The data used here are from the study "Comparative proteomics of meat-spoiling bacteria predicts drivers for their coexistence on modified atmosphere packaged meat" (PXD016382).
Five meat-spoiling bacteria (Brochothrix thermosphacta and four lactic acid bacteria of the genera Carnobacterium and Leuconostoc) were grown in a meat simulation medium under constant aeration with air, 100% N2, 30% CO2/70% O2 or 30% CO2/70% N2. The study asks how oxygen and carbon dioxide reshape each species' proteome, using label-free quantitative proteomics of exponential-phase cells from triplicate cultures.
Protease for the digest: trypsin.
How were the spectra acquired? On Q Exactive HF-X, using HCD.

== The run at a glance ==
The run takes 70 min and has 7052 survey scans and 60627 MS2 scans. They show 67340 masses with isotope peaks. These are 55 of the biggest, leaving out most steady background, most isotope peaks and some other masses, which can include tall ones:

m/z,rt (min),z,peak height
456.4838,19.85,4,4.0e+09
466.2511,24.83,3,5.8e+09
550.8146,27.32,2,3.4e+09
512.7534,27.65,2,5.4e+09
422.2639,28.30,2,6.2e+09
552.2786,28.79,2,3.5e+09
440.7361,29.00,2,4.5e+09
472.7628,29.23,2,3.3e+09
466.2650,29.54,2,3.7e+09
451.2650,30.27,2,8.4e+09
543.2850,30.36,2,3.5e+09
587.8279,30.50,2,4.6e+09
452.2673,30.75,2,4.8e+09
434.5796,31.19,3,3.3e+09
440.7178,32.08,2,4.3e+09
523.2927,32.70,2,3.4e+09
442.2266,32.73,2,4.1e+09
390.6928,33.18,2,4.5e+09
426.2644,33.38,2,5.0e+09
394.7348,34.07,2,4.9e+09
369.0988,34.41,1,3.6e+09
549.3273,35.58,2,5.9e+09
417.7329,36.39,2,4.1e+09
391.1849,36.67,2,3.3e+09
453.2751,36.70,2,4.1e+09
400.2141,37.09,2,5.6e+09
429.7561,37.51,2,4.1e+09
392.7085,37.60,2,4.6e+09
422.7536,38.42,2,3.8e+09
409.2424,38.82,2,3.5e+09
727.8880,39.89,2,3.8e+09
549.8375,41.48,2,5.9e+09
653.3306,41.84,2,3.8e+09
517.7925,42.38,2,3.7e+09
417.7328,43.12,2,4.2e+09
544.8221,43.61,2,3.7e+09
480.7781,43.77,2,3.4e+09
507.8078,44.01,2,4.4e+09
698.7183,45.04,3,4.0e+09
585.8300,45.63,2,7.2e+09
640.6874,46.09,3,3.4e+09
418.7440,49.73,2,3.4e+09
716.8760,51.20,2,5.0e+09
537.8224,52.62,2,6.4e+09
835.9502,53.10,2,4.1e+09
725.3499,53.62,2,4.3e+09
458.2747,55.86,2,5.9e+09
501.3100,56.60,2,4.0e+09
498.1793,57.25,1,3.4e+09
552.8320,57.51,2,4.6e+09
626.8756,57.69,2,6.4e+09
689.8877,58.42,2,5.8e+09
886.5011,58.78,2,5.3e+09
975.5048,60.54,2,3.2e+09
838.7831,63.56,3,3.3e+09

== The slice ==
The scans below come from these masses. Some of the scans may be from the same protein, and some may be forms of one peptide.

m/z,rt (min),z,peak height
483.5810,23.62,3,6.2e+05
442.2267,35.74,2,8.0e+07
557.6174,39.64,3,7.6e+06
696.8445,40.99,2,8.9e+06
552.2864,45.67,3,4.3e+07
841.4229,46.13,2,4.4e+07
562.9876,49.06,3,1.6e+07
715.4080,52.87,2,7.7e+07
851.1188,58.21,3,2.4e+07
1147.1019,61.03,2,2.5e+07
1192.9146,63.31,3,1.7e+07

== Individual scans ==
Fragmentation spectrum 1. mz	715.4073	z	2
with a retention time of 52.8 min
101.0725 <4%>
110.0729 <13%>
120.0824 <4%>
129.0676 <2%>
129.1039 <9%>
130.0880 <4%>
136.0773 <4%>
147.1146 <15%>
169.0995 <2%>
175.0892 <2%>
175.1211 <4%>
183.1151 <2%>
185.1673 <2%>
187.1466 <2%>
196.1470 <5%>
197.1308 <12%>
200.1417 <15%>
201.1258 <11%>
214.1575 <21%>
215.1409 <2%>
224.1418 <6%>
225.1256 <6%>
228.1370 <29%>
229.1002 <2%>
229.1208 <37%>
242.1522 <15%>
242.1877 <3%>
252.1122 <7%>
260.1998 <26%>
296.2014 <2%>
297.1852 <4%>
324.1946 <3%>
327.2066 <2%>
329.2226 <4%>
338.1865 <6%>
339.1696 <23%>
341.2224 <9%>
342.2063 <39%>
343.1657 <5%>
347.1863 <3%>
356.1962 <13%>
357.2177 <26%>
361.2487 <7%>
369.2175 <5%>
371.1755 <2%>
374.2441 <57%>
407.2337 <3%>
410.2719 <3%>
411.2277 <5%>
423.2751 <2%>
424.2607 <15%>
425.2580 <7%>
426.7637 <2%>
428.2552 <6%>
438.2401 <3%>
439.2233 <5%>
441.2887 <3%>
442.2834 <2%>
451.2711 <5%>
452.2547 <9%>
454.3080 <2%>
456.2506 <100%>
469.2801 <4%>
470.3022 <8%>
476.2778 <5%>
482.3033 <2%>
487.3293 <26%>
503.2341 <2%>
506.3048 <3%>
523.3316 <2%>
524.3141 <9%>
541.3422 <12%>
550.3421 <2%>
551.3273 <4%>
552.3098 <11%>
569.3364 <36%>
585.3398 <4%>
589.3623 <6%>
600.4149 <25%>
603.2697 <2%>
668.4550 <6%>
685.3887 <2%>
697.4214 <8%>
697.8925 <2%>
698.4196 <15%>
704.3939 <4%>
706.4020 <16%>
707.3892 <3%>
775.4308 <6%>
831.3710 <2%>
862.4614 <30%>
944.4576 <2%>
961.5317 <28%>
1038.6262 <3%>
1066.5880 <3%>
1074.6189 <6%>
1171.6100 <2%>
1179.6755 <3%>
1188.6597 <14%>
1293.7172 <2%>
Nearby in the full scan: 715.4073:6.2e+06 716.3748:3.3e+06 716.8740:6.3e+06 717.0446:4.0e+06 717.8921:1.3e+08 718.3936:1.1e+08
Putative peptide: QLNIVSADIDTLK (prob. 0.99)
Source protein: Septation ring formation regulator EzrA (ezrA, A0ABS7V274)
Assigned peaks:
* 101.0725 = a1
* 129.1039 = y1-H2O
* 130.0880 = y1-NH3
* 147.1146 = y1
* 214.1575 = a2
* 224.1418 = b2-H2O
* 225.1256 = b2-NH3
* 242.1522 = b2
* 242.1877 = y2-H2O
* 260.1998 = y2
* 327.2066 = internal-NIV
* 338.1865 = b3-H2O
* 339.1696 = b3-NH3
* 341.2224 = internal-LNI
* 356.1962 = b3
* 361.2487 = y3
* 441.2887 = a4
* 451.2711 = b4-H2O
* 452.2547 = b4-NH3
* 469.2801 = b4
* 476.2778 = y4
* 550.3421 = b5-H2O
* 551.3273 = b5-NH3
* 589.3623 = y5
* 704.3939 = y6
* 706.4020 = precursor-H2O++
* 775.4308 = y7
* 862.4614 = y8
* 961.5317 = y9
* 1074.6189 = y10
* 1188.6597 = y11

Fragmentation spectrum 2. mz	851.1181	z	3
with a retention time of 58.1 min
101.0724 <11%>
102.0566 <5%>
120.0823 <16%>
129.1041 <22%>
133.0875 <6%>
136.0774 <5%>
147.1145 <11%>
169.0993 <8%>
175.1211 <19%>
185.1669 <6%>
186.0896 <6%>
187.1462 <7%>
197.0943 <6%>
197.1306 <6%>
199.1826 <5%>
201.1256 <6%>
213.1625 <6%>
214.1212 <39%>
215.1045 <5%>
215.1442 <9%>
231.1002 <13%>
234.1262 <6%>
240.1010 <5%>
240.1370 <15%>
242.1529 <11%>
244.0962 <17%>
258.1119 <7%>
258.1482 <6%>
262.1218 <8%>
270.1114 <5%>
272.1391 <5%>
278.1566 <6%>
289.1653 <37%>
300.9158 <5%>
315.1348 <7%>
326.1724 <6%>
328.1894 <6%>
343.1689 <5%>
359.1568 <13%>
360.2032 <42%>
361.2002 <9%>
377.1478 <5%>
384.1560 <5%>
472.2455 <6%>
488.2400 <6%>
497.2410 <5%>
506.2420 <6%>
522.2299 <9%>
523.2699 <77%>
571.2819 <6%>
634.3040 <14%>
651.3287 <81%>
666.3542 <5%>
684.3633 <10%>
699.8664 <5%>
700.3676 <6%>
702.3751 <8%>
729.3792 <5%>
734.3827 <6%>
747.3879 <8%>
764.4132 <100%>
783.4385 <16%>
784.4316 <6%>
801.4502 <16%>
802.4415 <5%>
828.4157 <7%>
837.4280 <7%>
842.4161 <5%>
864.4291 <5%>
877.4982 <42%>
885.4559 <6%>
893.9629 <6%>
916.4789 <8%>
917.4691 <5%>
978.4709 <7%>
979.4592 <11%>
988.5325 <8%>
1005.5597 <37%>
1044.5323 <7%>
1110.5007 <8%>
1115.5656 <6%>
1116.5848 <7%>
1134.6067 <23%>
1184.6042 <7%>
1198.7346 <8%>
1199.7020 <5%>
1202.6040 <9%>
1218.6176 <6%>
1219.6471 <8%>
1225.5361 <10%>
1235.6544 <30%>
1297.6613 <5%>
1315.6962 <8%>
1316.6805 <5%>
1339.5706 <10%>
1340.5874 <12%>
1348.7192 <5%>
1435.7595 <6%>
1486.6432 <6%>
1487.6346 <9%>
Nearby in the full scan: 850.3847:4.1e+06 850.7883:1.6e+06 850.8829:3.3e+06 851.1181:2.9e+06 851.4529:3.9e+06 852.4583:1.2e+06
Putative peptide: EKTETLVDQASLTEQLLQYANR as its M+1 isotope (prob. 0.99)
Source protein: Septation ring formation regulator EzrA (ezrA, A0ABS7V274)
Assigned peaks:
* 101.0724 = imm Q
* 102.0566 = a1
* 136.0774 = imm Y
* 175.1211 = y1
* 185.1669 = internal-LV-CO
* 186.0896 = internal-AN
* 201.1256 = internal-SL
* 213.1625 = internal-LV
* 215.1045 = internal-VD
* 231.1002 = internal-TE
* 240.1010 = internal-EQ-H2O
* 240.1370 = b2-H2O
* 242.1529 = internal-QL
* 244.0962 = internal-DQ
* 258.1119 = internal-EQ
* 258.1482 = b2
* 272.1391 = y2-NH3
* 289.1653 = y2
* 315.1348 = internal-DQA
* 326.1724 = y5++
* 328.1894 = internal-LVD
* 360.2032 = y3
* 472.2455 = internal-LTEQ
* 488.2400 = b4
* 506.2420 = y4-NH3
* 523.2699 = y4
* 571.2819 = b5-H2O
* 634.3040 = y5-NH3
* 651.3287 = y5
* 666.3542 = y11-NH3++
* 684.3633 = b6-H2O
* 699.8664 = b13-H2O++
* 700.3676 = b13-NH3++
* 702.3751 = b6
* 747.3879 = y6-NH3
* 764.4132 = y6
* 783.4385 = b7-H2O
* 801.4502 = b7
* 828.4157 = b15-H2O++
* 837.4280 = b15++
* 877.4982 = y7
* 885.4559 = b16-NH3++
* 893.9629 = b16++
* 916.4789 = b8
* 988.5325 = y8-NH3
* 1005.5597 = y8
* 1044.5323 = b9
* 1115.5656 = b10
* 1116.5848 = y9-H2O
* 1134.6067 = y9
* 1184.6042 = b11-H2O
* 1202.6040 = b11
* 1218.6176 = y10-NH3
* 1235.6544 = y10
* 1315.6962 = b12
* 1435.7595 = y12

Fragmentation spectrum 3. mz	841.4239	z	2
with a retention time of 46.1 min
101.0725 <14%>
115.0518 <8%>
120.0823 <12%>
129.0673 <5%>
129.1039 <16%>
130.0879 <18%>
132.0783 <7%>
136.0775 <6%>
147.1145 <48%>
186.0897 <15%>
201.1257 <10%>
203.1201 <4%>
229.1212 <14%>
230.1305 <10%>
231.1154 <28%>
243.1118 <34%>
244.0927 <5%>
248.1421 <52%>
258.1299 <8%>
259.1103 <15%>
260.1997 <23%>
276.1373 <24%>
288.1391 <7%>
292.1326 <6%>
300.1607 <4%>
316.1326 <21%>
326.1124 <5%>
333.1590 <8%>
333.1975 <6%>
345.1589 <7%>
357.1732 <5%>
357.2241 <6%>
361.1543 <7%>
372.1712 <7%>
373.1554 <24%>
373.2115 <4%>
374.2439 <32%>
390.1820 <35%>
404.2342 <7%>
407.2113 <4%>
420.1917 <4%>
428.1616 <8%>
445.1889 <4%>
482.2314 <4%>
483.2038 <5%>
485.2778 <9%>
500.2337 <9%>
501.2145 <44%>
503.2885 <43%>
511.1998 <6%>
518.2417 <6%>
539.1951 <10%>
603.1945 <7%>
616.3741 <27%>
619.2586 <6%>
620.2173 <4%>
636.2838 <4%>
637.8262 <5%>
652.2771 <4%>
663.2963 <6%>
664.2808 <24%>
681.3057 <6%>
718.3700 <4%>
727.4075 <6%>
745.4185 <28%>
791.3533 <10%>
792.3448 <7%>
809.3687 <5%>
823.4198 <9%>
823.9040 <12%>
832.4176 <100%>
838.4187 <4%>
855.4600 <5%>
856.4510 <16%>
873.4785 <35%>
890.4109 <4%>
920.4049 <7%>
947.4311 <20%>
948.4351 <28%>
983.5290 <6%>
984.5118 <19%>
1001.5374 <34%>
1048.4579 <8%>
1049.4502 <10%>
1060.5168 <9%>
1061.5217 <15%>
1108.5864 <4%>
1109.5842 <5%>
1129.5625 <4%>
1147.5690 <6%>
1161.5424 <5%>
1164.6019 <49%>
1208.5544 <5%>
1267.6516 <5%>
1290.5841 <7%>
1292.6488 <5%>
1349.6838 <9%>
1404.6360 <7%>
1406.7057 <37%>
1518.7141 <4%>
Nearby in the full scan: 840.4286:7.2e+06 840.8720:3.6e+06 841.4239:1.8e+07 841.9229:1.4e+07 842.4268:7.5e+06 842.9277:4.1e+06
Putative peptide: QFGGQYQQEIENIK (prob. 0.99)
Source protein: Septation ring formation regulator EzrA (ezrA, A0ABS7V274)
Assigned peaks:
* 101.0725 = a1
* 115.0518 = internal-GG
* 120.0823 = imm F
* 129.1039 = y1-H2O
* 130.0879 = y1-NH3
* 136.0775 = imm Y
* 147.1145 = y1
* 186.0897 = internal-GQ
* 243.1118 = internal-GGQ
* 248.1421 = a2
* 258.1299 = b2-H2O
* 259.1103 = b2-NH3
* 260.1997 = y2
* 276.1373 = b2
* 292.1326 = internal-QY
* 316.1326 = b3-NH3
* 333.1590 = b3
* 372.1712 = b4-H2O
* 373.1554 = b4-NH3
* 374.2439 = y3
* 390.1820 = b4
* 420.1917 = internal-QYQ
* 485.2778 = y4-H2O
* 500.2337 = b5-H2O
* 501.2145 = b5-NH3
* 503.2885 = y4
* 518.2417 = b5
* 616.3741 = y5
* 637.8262 = y10-H2O++
* 663.2963 = b6-H2O
* 664.2808 = b6-NH3
* 681.3057 = b6
* 727.4075 = y6-H2O
* 745.4185 = y6
* 791.3533 = b7-H2O
* 792.3448 = b7-NH3
* 809.3687 = b7
* 832.4176 = precursor-H2O++
* 855.4600 = y7-H2O
* 856.4510 = y7-NH3
* 873.4785 = y7
* 920.4049 = b8-NH3
* 983.5290 = y8-H2O
* 984.5118 = y8-NH3
* 1001.5374 = y8
* 1048.4579 = b9-H2O
* 1049.4502 = b9-NH3
* 1147.5690 = y9-NH3
* 1161.5424 = b10-H2O
* 1164.6019 = y9
* 1290.5841 = b11-H2O
* 1349.6838 = y11
* 1404.6360 = b12-H2O
* 1406.7057 = y12
* 1518.7141 = b13-NH3

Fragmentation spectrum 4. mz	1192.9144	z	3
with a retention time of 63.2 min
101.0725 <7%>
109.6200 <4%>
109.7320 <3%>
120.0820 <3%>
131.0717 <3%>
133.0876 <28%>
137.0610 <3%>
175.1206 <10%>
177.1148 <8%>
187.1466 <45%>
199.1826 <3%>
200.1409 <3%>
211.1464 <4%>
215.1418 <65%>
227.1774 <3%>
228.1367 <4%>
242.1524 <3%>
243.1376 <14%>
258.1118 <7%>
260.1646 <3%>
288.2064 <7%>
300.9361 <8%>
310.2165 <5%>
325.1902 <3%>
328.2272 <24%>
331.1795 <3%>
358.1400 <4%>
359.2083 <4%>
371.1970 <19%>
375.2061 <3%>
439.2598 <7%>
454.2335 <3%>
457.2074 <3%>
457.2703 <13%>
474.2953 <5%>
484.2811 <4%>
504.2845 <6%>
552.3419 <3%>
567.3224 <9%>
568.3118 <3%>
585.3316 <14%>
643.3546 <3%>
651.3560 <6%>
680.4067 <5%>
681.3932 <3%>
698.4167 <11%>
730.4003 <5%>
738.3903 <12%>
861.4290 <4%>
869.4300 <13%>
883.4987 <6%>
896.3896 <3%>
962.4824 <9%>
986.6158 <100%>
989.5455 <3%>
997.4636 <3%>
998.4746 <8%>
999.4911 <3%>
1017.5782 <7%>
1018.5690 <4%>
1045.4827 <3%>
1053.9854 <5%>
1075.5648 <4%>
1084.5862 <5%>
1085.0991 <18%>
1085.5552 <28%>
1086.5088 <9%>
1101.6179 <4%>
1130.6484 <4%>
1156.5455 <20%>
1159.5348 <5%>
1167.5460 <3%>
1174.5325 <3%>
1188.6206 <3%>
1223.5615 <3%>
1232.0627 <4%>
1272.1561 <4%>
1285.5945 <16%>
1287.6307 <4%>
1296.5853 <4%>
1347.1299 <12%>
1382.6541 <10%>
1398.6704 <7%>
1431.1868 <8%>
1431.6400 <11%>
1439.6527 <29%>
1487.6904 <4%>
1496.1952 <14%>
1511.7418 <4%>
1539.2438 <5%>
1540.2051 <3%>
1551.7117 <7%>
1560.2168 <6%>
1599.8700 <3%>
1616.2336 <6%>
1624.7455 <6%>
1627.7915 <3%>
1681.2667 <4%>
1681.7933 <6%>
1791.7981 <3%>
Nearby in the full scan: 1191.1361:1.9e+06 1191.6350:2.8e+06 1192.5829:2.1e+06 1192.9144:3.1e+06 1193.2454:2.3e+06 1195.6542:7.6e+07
Putative peptide: TLLEQINATEEQVNHNDDLLEASEMSFSELR as its M+1 isotope (prob. 0.99)
Source protein: Septation ring formation regulator EzrA (ezrA, A0ABS7V274)
Assigned peaks:
* 101.0725 = imm Q
* 120.0820 = imm F
* 175.1206 = y1
* 187.1466 = a2
* 199.1826 = internal-LL-CO
* 200.1409 = internal-IN-CO
* 215.1418 = b2
* 227.1774 = internal-LL
* 228.1367 = internal-IN
* 242.1524 = internal-QI
* 243.1376 = internal-LE
* 258.1118 = internal-EQ
* 288.2064 = y2
* 310.2165 = b3-H2O
* 328.2272 = b3
* 371.1970 = internal-LEQ
* 439.2598 = b4-H2O
* 457.2703 = b4
* 484.2811 = internal-LLEQ
* 504.2845 = y4
* 567.3224 = b5-H2O
* 568.3118 = b5-NH3
* 585.3316 = b5
* 651.3560 = y5
* 680.4067 = b6-H2O
* 681.3932 = b6-NH3
* 698.4167 = b6
* 738.3903 = y6
* 869.4300 = y7
* 883.4987 = b8
* 998.4746 = y8
* 1045.4827 = y18-NH3++
* 1053.9854 = y18++
* 1156.5455 = y10
* 1167.5460 = y20++
* 1223.5615 = y21-NH3++
* 1232.0627 = y21++
* 1285.5945 = y11
* 1296.5853 = y22++
* 1347.1299 = y23++
* 1382.6541 = y24++
* 1398.6704 = y12
* 1439.6527 = y25++
* 1487.6904 = y26-NH3++
* 1496.1952 = y26++
* 1511.7418 = y13
* 1551.7117 = y27-NH3++
* 1560.2168 = y27++
* 1616.2336 = y28-NH3++
* 1624.7455 = y28++

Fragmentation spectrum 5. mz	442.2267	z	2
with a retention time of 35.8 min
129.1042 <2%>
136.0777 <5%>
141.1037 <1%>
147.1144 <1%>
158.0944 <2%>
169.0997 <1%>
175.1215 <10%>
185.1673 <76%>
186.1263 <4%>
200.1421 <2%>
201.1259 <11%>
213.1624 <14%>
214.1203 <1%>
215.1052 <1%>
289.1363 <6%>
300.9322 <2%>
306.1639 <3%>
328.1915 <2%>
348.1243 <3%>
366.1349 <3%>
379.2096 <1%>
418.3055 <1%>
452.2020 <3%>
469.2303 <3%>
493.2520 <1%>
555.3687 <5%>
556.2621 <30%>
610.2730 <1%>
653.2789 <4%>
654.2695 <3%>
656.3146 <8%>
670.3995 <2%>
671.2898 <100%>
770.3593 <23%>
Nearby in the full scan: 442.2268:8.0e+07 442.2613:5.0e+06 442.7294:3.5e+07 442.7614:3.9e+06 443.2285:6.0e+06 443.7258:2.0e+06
Putative peptide: LVDSYMR (prob. 0.99)
Source protein: Septation ring formation regulator EzrA (ezrA, A0ABS7V274)
Assigned peaks:
* 136.0777 = imm Y
* 158.0944 = y1-NH3
* 175.1215 = y1
* 185.1673 = a2
* 213.1624 = b2
* 215.1052 = internal-VD
* 289.1363 = y2-NH3
* 306.1639 = y2
* 328.1915 = b3
* 348.1243 = internal-DSY-H2O
* 366.1349 = internal-DSY
* 452.2020 = y3-NH3
* 469.2303 = y3
* 556.2621 = y4
* 653.2789 = y5-H2O
* 654.2695 = y5-NH3
* 671.2898 = y5
* 770.3593 = y6

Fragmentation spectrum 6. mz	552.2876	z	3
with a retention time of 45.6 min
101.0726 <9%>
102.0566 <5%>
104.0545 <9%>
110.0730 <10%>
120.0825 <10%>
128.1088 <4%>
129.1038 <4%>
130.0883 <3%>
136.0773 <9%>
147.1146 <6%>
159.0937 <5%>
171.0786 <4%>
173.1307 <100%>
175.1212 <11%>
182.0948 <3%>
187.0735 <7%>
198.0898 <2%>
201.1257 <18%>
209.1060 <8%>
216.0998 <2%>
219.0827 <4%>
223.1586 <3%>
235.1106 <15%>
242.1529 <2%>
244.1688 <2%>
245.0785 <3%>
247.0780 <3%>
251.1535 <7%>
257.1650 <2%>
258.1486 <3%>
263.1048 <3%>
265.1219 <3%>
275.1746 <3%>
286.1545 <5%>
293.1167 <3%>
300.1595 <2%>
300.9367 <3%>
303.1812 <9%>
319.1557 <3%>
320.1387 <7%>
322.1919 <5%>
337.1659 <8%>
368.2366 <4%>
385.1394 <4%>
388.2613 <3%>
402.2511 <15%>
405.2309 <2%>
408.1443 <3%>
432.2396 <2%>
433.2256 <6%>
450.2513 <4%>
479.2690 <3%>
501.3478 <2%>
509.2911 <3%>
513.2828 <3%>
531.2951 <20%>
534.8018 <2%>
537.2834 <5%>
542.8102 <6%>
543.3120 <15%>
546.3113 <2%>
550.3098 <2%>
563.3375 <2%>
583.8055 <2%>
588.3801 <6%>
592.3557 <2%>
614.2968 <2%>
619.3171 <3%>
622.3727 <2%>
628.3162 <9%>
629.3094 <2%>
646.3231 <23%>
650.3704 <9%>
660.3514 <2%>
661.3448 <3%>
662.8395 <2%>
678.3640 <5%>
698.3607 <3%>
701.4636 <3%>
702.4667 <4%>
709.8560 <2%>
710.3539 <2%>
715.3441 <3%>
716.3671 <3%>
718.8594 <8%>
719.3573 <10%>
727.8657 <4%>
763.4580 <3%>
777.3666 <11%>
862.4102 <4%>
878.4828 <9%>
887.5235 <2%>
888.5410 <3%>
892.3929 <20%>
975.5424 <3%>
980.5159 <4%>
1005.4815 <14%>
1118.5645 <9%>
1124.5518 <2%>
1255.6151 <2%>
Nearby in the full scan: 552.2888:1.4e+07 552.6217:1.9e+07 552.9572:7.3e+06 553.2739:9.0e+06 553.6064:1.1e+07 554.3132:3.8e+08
Putative peptide: SLQAHLIDMDEVQR (prob. 0.99)
Source protein: Septation ring formation regulator EzrA (ezrA, A0ABS7V274)
Assigned peaks:
* 101.0726 = imm Q
* 102.0566 = imm E
* 104.0545 = imm M
* 110.0730 = imm H
* 173.1307 = a2
* 175.1212 = y1
* 201.1257 = b2
* 209.1060 = internal-AH
* 219.0827 = internal-DM-CO
* 223.1586 = internal-HL-CO
* 242.1529 = internal-LQ
* 245.0785 = internal-DE
* 247.0780 = internal-DM
* 251.1535 = internal-HL
* 286.1545 = y2-NH3
* 303.1812 = y2
* 322.1919 = internal-AHL
* 337.1659 = internal-QAH
* 402.2511 = y3
* 450.2513 = internal-LQAH
* 479.2690 = internal-HLID
* 509.2911 = a5
* 513.2828 = y4-H2O
* 531.2951 = y4
* 537.2834 = b5
* 619.3171 = y10-H2O++
* 622.3727 = a6
* 628.3162 = y10++
* 646.3231 = y5
* 650.3704 = b6
* 718.8594 = y12-H2O++
* 719.3573 = y12-NH3++
* 727.8657 = y12++
* 763.4580 = b7
* 777.3666 = y6
* 878.4828 = b8
* 892.3929 = y7
* 1005.4815 = y8
* 1118.5645 = y9
* 1124.5518 = b10
* 1255.6151 = y10

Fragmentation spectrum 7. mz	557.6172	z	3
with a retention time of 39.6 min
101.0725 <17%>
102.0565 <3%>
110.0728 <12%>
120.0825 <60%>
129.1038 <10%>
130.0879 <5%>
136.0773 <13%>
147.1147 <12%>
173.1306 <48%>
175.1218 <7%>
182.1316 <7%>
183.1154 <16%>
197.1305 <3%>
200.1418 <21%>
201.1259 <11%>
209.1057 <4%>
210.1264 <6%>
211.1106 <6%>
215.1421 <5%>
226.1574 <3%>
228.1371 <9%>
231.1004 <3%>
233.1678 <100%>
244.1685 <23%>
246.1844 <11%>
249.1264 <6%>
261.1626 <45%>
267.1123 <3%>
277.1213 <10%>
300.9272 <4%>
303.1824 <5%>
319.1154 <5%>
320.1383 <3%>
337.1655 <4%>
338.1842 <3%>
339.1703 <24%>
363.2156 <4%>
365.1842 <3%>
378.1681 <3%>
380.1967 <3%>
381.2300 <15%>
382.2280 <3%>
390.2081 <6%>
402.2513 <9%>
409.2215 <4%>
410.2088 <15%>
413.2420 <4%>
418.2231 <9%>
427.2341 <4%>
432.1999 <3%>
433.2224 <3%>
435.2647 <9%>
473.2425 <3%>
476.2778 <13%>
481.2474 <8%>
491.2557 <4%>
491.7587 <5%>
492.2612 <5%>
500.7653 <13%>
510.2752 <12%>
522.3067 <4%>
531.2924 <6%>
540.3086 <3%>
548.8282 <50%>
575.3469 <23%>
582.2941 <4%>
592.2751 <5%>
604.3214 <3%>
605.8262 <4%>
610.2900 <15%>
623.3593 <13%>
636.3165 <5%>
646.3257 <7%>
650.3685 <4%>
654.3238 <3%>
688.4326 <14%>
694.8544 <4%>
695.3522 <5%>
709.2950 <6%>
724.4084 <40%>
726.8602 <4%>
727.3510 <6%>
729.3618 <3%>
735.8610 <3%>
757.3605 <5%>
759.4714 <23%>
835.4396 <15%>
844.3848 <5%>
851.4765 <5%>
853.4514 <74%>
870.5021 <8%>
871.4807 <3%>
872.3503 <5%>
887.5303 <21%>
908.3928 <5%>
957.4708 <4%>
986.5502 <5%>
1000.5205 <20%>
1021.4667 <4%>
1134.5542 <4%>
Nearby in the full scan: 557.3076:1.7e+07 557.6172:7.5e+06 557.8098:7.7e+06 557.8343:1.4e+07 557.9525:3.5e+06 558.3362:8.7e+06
Against scan 6, this peptide measures about 15.99 Da heavier. Shared peaks include that scan's b2, b6, y1, y2, y3, y4 and y5. Moved by the same mass, divided by the ion's charge: scan 6's y7 to 908.3928, y8 to 1021.4667, y9 to 1134.5542, y10++ to 636.3165, y12++ to 735.8610.
Putative peptide: SLQAHLIDM[+15.9949]DEVQR (prob. 0.90)
Source protein: Septation ring formation regulator EzrA (ezrA, A0ABS7V274)
Assigned peaks:
* 101.0725 = imm Q
* 102.0565 = imm E
* 110.0728 = imm H
* 173.1306 = a2
* 175.1218 = y1
* 183.1154 = b2-H2O
* 201.1259 = b2
* 303.1824 = y2
* 382.2280 = b7++
* 402.2513 = y3
* 531.2924 = y4
* 636.3165 = y10++
* 646.3257 = y5
* 650.3685 = b6
* 726.8602 = y12-H2O++
* 727.3510 = y12-NH3++
* 729.3618 = y6-CH4SO
* 735.8610 = y12++
* 844.3848 = y7-CH4SO
* 908.3928 = y7
* 957.4708 = y8-CH4SO
* 1021.4667 = y8
* 1134.5542 = y9
Another precursor seems to contribute: LFETLEHPK [z=2] - y1 147.1147, y2 244.1685, b2 261.1626, y3 381.2300, b3 390.2081, b4 491.2557, y4 510.2752, y5 623.3593, y6 724.4084, y7 853.4514, y8 1000.5205

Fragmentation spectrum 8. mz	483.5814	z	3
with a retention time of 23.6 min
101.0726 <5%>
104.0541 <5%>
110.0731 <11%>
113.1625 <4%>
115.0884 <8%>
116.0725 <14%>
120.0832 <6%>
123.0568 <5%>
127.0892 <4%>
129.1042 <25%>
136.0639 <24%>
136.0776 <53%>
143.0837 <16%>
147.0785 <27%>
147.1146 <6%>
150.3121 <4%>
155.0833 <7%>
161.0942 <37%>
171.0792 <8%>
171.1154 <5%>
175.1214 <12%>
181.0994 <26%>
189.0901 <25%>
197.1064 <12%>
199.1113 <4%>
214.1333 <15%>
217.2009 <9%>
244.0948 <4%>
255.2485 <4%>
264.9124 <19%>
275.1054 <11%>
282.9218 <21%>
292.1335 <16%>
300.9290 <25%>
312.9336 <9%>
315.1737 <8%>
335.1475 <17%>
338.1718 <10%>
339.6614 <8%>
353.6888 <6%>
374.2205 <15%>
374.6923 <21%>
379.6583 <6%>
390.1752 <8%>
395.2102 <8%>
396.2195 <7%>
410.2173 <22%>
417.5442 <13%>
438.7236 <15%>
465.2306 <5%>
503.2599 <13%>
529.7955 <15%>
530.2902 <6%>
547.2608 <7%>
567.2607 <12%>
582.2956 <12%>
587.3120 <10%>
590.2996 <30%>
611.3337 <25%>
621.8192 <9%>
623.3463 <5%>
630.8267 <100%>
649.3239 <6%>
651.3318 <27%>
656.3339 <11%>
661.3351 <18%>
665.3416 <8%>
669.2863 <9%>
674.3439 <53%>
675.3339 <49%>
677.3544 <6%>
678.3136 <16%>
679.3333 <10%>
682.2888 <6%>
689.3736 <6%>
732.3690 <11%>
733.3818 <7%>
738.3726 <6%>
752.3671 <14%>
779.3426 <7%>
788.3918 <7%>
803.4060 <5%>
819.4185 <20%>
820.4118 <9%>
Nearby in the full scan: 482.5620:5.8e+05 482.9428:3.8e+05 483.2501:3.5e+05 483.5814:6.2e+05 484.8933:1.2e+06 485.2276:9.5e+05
Putative peptide: TSSDRVAAASEQAR (prob. 0.99)
Source protein: Septation ring formation regulator EzrA (ezrA, A0ABS7V274)
Assigned peaks:
* 101.0726 = imm Q
* 161.0942 = a2
* 171.0792 = b2-H2O
* 175.1214 = y1
* 189.0901 = b2
* 374.2205 = y3
* 465.2306 = b10-NH3++
* 503.2599 = y4
* 529.7955 = y10++
* 547.2608 = b5
* 587.3120 = y11++
* 590.2996 = y5
* 621.8192 = y12-H2O++
* 630.8267 = y12++
* 661.3351 = y6
* 665.3416 = y13-H2O++
* 674.3439 = y13++
* 732.3690 = y7
* 788.3918 = b8
* 803.4060 = y8

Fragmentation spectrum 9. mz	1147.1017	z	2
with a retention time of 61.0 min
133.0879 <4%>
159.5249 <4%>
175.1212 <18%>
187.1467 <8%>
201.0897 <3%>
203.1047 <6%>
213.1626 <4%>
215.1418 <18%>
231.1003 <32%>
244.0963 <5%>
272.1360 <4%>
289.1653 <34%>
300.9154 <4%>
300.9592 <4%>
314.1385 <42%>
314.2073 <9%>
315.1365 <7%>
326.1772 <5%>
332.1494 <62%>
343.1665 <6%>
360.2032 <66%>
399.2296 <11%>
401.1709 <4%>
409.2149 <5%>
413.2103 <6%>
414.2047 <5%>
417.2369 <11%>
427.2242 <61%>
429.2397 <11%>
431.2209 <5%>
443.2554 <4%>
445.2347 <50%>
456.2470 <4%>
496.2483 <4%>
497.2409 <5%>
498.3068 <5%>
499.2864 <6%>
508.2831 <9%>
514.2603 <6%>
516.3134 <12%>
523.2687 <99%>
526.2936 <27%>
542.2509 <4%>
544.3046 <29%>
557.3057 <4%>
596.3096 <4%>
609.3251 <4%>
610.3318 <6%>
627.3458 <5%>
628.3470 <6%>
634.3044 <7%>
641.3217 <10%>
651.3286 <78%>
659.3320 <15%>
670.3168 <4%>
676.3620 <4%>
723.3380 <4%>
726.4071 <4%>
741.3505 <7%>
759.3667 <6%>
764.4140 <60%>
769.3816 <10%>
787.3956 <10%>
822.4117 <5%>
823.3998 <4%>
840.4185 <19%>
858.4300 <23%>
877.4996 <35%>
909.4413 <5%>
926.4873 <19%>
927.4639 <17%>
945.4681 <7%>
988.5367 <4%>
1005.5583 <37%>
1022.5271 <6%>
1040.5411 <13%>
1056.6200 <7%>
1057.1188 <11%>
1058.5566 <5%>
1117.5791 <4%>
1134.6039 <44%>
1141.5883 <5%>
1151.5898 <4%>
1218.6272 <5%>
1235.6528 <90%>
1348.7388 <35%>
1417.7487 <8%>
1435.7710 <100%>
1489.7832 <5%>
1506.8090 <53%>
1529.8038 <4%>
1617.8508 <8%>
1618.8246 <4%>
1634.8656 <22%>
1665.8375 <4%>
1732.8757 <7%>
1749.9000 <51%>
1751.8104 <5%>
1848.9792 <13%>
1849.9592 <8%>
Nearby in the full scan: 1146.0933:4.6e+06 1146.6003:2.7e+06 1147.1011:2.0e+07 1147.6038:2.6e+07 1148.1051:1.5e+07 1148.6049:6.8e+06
Putative peptide: TETLVDQASLTEQLLQYANR (prob. 0.99)
Source protein: Septation ring formation regulator EzrA (ezrA, A0ABS7V274)
Assigned peaks:
* 175.1212 = y1
* 187.1467 = internal-TL-CO
* 203.1047 = a2
* 213.1626 = internal-LV
* 215.1418 = internal-TL
* 231.1003 = b2
* 244.0963 = internal-DQ
* 272.1360 = y2-NH3
* 289.1653 = y2
* 314.1385 = b3-H2O
* 315.1365 = internal-DQA
* 332.1494 = b3
* 343.1665 = internal-VDQ
* 360.2032 = y3
* 414.2047 = internal-VDQA
* 417.2369 = a4
* 427.2242 = b4-H2O
* 429.2397 = internal-TLVD
* 431.2209 = internal-SLTE
* 443.2554 = internal-ETLV
* 445.2347 = b4
* 523.2687 = y4
* 526.2936 = b5-H2O
* 544.3046 = b5
* 609.3251 = y10-H2O++
* 634.3044 = y5-NH3
* 641.3217 = b6-H2O
* 651.3286 = y5
* 659.3320 = b6
* 764.4140 = y6
* 769.3816 = b7-H2O
* 787.3956 = b7
* 840.4185 = b8-H2O
* 858.4300 = b8
* 877.4996 = y7
* 945.4681 = b9
* 988.5367 = y8-NH3
* 1005.5583 = y8
* 1040.5411 = b10-H2O
* 1058.5566 = b10
* 1117.5791 = y9-NH3
* 1134.6039 = y9
* 1141.5883 = b11-H2O
* 1218.6272 = y10-NH3
* 1235.6528 = y10
* 1348.7388 = y11
* 1417.7487 = y12-H2O
* 1435.7710 = y12
* 1489.7832 = y13-NH3
* 1506.8090 = y13
* 1617.8508 = y14-NH3
* 1634.8656 = y14
* 1732.8757 = y15-NH3
* 1749.9000 = y15
* 1848.9792 = y16

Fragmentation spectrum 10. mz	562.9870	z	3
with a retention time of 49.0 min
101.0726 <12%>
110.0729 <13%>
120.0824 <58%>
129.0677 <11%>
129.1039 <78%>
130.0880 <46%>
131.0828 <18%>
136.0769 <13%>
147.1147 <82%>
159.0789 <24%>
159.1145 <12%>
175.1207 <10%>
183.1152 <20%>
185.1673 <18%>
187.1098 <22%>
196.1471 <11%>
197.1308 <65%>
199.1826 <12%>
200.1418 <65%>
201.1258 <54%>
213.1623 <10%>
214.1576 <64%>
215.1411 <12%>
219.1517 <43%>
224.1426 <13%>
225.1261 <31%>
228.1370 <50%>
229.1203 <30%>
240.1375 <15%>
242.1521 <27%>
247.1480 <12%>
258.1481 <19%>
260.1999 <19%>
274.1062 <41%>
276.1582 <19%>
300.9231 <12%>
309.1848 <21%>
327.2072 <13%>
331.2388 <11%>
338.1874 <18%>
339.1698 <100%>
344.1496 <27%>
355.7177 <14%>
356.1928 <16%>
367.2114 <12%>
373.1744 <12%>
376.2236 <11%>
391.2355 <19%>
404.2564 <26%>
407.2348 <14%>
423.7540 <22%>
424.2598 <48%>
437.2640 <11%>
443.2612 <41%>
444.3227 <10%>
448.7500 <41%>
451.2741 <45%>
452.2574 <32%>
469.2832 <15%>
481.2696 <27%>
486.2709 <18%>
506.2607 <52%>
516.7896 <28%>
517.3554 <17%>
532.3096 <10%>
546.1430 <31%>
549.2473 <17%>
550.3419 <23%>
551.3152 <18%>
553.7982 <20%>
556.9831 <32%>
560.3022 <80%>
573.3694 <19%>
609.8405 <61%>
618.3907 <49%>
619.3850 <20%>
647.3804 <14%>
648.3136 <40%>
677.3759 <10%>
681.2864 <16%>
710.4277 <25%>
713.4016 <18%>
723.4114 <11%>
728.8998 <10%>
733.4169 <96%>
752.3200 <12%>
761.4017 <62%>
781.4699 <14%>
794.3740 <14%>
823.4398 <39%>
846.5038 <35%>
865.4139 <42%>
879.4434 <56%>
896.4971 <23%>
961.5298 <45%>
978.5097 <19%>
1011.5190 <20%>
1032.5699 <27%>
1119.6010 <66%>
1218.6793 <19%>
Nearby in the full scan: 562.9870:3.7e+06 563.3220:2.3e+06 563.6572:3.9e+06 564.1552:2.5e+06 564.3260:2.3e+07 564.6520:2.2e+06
Against scan 1, the neutral mass is about 257.14 Da heavier. The peaks in common include scan 1's b2, b3, b4 and y1. Moved by the same mass: that scan's y3 to 618.3907 (y5 here), y4 to 733.4169 (y6 here), y5 to 846.5038 (y7 here), y6 to 961.5298 (y8 here), y7 to 1032.5699 (y9 here).
Putative peptide: QLNIVSADIDTLKEK (prob. 0.99)
Source protein: Septation ring formation regulator EzrA (ezrA, A0ABS7V274)
Assigned peaks:
* 101.0726 = a1
* 129.1039 = y1-H2O
* 130.0880 = y1-NH3
* 131.0828 = internal-SA-CO
* 147.1147 = y1
* 159.0789 = internal-SA
* 159.1145 = internal-VS-CO
* 185.1673 = internal-IV-CO
* 187.1098 = internal-VS
* 197.1308 = internal-TL-H2O
* 200.1418 = internal-LN-CO
* 201.1258 = internal-DI-CO
* 213.1623 = internal-IV
* 214.1576 = a2
* 215.1411 = internal-TL
* 224.1426 = b2-H2O
* 225.1261 = b2-NH3
* 228.1370 = internal-LN
* 229.1203 = internal-DI
* 242.1521 = b2
* 258.1481 = y2-H2O
* 274.1062 = internal-SAD
* 276.1582 = y2
* 327.2072 = internal-NIV
* 338.1874 = b3-H2O
* 339.1698 = b3-NH3
* 344.1496 = internal-DID
* 356.1928 = b3
* 367.2114 = y6++
* 373.1744 = internal-VSAD
* 404.2564 = y3
* 423.7540 = y7++
* 451.2741 = b4-H2O
* 452.2574 = b4-NH3
* 469.2832 = b4
* 481.2696 = y8++
* 516.7896 = y9++
* 550.3419 = b5-H2O
* 556.9831 = precursor-H2O+++
* 560.3022 = y10++
* 609.8405 = y11++
* 618.3907 = y5
* 723.4114 = y13++
* 733.4169 = y6
* 823.4398 = b8-H2O
* 846.5038 = y7
* 961.5298 = y8
* 1032.5699 = y9
* 1119.6010 = y10
* 1218.6793 = y11

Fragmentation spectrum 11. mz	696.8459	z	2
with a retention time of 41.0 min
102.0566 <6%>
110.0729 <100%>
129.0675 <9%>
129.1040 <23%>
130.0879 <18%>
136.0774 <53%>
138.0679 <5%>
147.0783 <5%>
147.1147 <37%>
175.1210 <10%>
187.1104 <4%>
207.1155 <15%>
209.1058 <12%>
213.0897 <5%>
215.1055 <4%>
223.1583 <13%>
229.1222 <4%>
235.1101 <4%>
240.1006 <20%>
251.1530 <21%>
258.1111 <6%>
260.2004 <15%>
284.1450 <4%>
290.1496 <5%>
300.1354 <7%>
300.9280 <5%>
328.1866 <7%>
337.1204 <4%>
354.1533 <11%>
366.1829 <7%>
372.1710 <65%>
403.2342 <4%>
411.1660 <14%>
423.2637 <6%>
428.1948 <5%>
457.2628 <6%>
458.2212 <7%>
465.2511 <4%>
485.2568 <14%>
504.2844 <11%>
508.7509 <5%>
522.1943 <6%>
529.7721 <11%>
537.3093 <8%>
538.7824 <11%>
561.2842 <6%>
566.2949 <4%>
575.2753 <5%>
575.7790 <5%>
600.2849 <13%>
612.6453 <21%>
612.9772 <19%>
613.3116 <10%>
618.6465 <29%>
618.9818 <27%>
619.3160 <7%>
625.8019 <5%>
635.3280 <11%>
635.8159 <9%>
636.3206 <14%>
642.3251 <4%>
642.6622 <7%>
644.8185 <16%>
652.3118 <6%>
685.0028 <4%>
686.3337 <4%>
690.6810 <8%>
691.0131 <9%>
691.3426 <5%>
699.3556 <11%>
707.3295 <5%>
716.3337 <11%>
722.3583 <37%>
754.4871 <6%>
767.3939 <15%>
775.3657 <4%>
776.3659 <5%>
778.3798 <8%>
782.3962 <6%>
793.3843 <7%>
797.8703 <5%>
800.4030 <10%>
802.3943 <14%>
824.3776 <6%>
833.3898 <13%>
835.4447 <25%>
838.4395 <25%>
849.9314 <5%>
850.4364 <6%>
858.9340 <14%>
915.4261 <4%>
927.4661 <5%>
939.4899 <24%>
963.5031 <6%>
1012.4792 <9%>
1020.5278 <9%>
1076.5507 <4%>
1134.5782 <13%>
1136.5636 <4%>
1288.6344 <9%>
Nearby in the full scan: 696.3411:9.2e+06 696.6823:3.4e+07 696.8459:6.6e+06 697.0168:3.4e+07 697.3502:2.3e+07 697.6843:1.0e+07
Putative peptide: EQNGQLSMTLDR as its M+1 isotope (prob. 0.99)
Source protein: Septation ring formation regulator EzrA (ezrA, A0ABS7V274)
Assigned peaks:
* 102.0566 = a1
* 175.1210 = y1
* 240.1006 = b2-H2O
* 258.1111 = b2
* 290.1496 = y2
* 403.2342 = y3
* 411.1660 = b4-H2O
* 504.2844 = y4
* 635.3280 = y5
* 652.3118 = b6-H2O
* 722.3583 = y6
* 835.4447 = y7
* 963.5031 = y8
* 1020.5278 = y9
* 1134.5782 = y10

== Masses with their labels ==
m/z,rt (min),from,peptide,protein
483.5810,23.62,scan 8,TSSDRVAAASEQAR,ezrA
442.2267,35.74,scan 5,LVDSYMR,ezrA
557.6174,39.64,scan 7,SLQAHLIDM[+15.9949]DEVQR,ezrA
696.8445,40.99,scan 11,EQNGQLSMTLDR as its M+1 isotope,ezrA
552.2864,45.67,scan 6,SLQAHLIDMDEVQR,ezrA
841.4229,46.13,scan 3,QFGGQYQQEIENIK,ezrA
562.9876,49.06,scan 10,QLNIVSADIDTLKEK,ezrA
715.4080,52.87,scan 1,QLNIVSADIDTLK,ezrA
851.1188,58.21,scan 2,EKTETLVDQASLTEQLLQYANR as its M+1 isotope,ezrA
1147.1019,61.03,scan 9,TETLVDQASLTEQLLQYANR,ezrA
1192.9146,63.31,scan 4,TLLEQINATEEQVNHNDDLLEASEMSFSELR as its M+1 isotope,ezrA

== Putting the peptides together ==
- Scans 1, 2, 3, 4, 5, 6, 7, 8, 9, 10 and 11: 10 peptides of Septation ring formation regulator EzrA (ezrA, A0ABS7V274). These scans cover residues 324-335, 352-382, 418-431, 463-511, 514-527 and 558-564 of its 570 residues.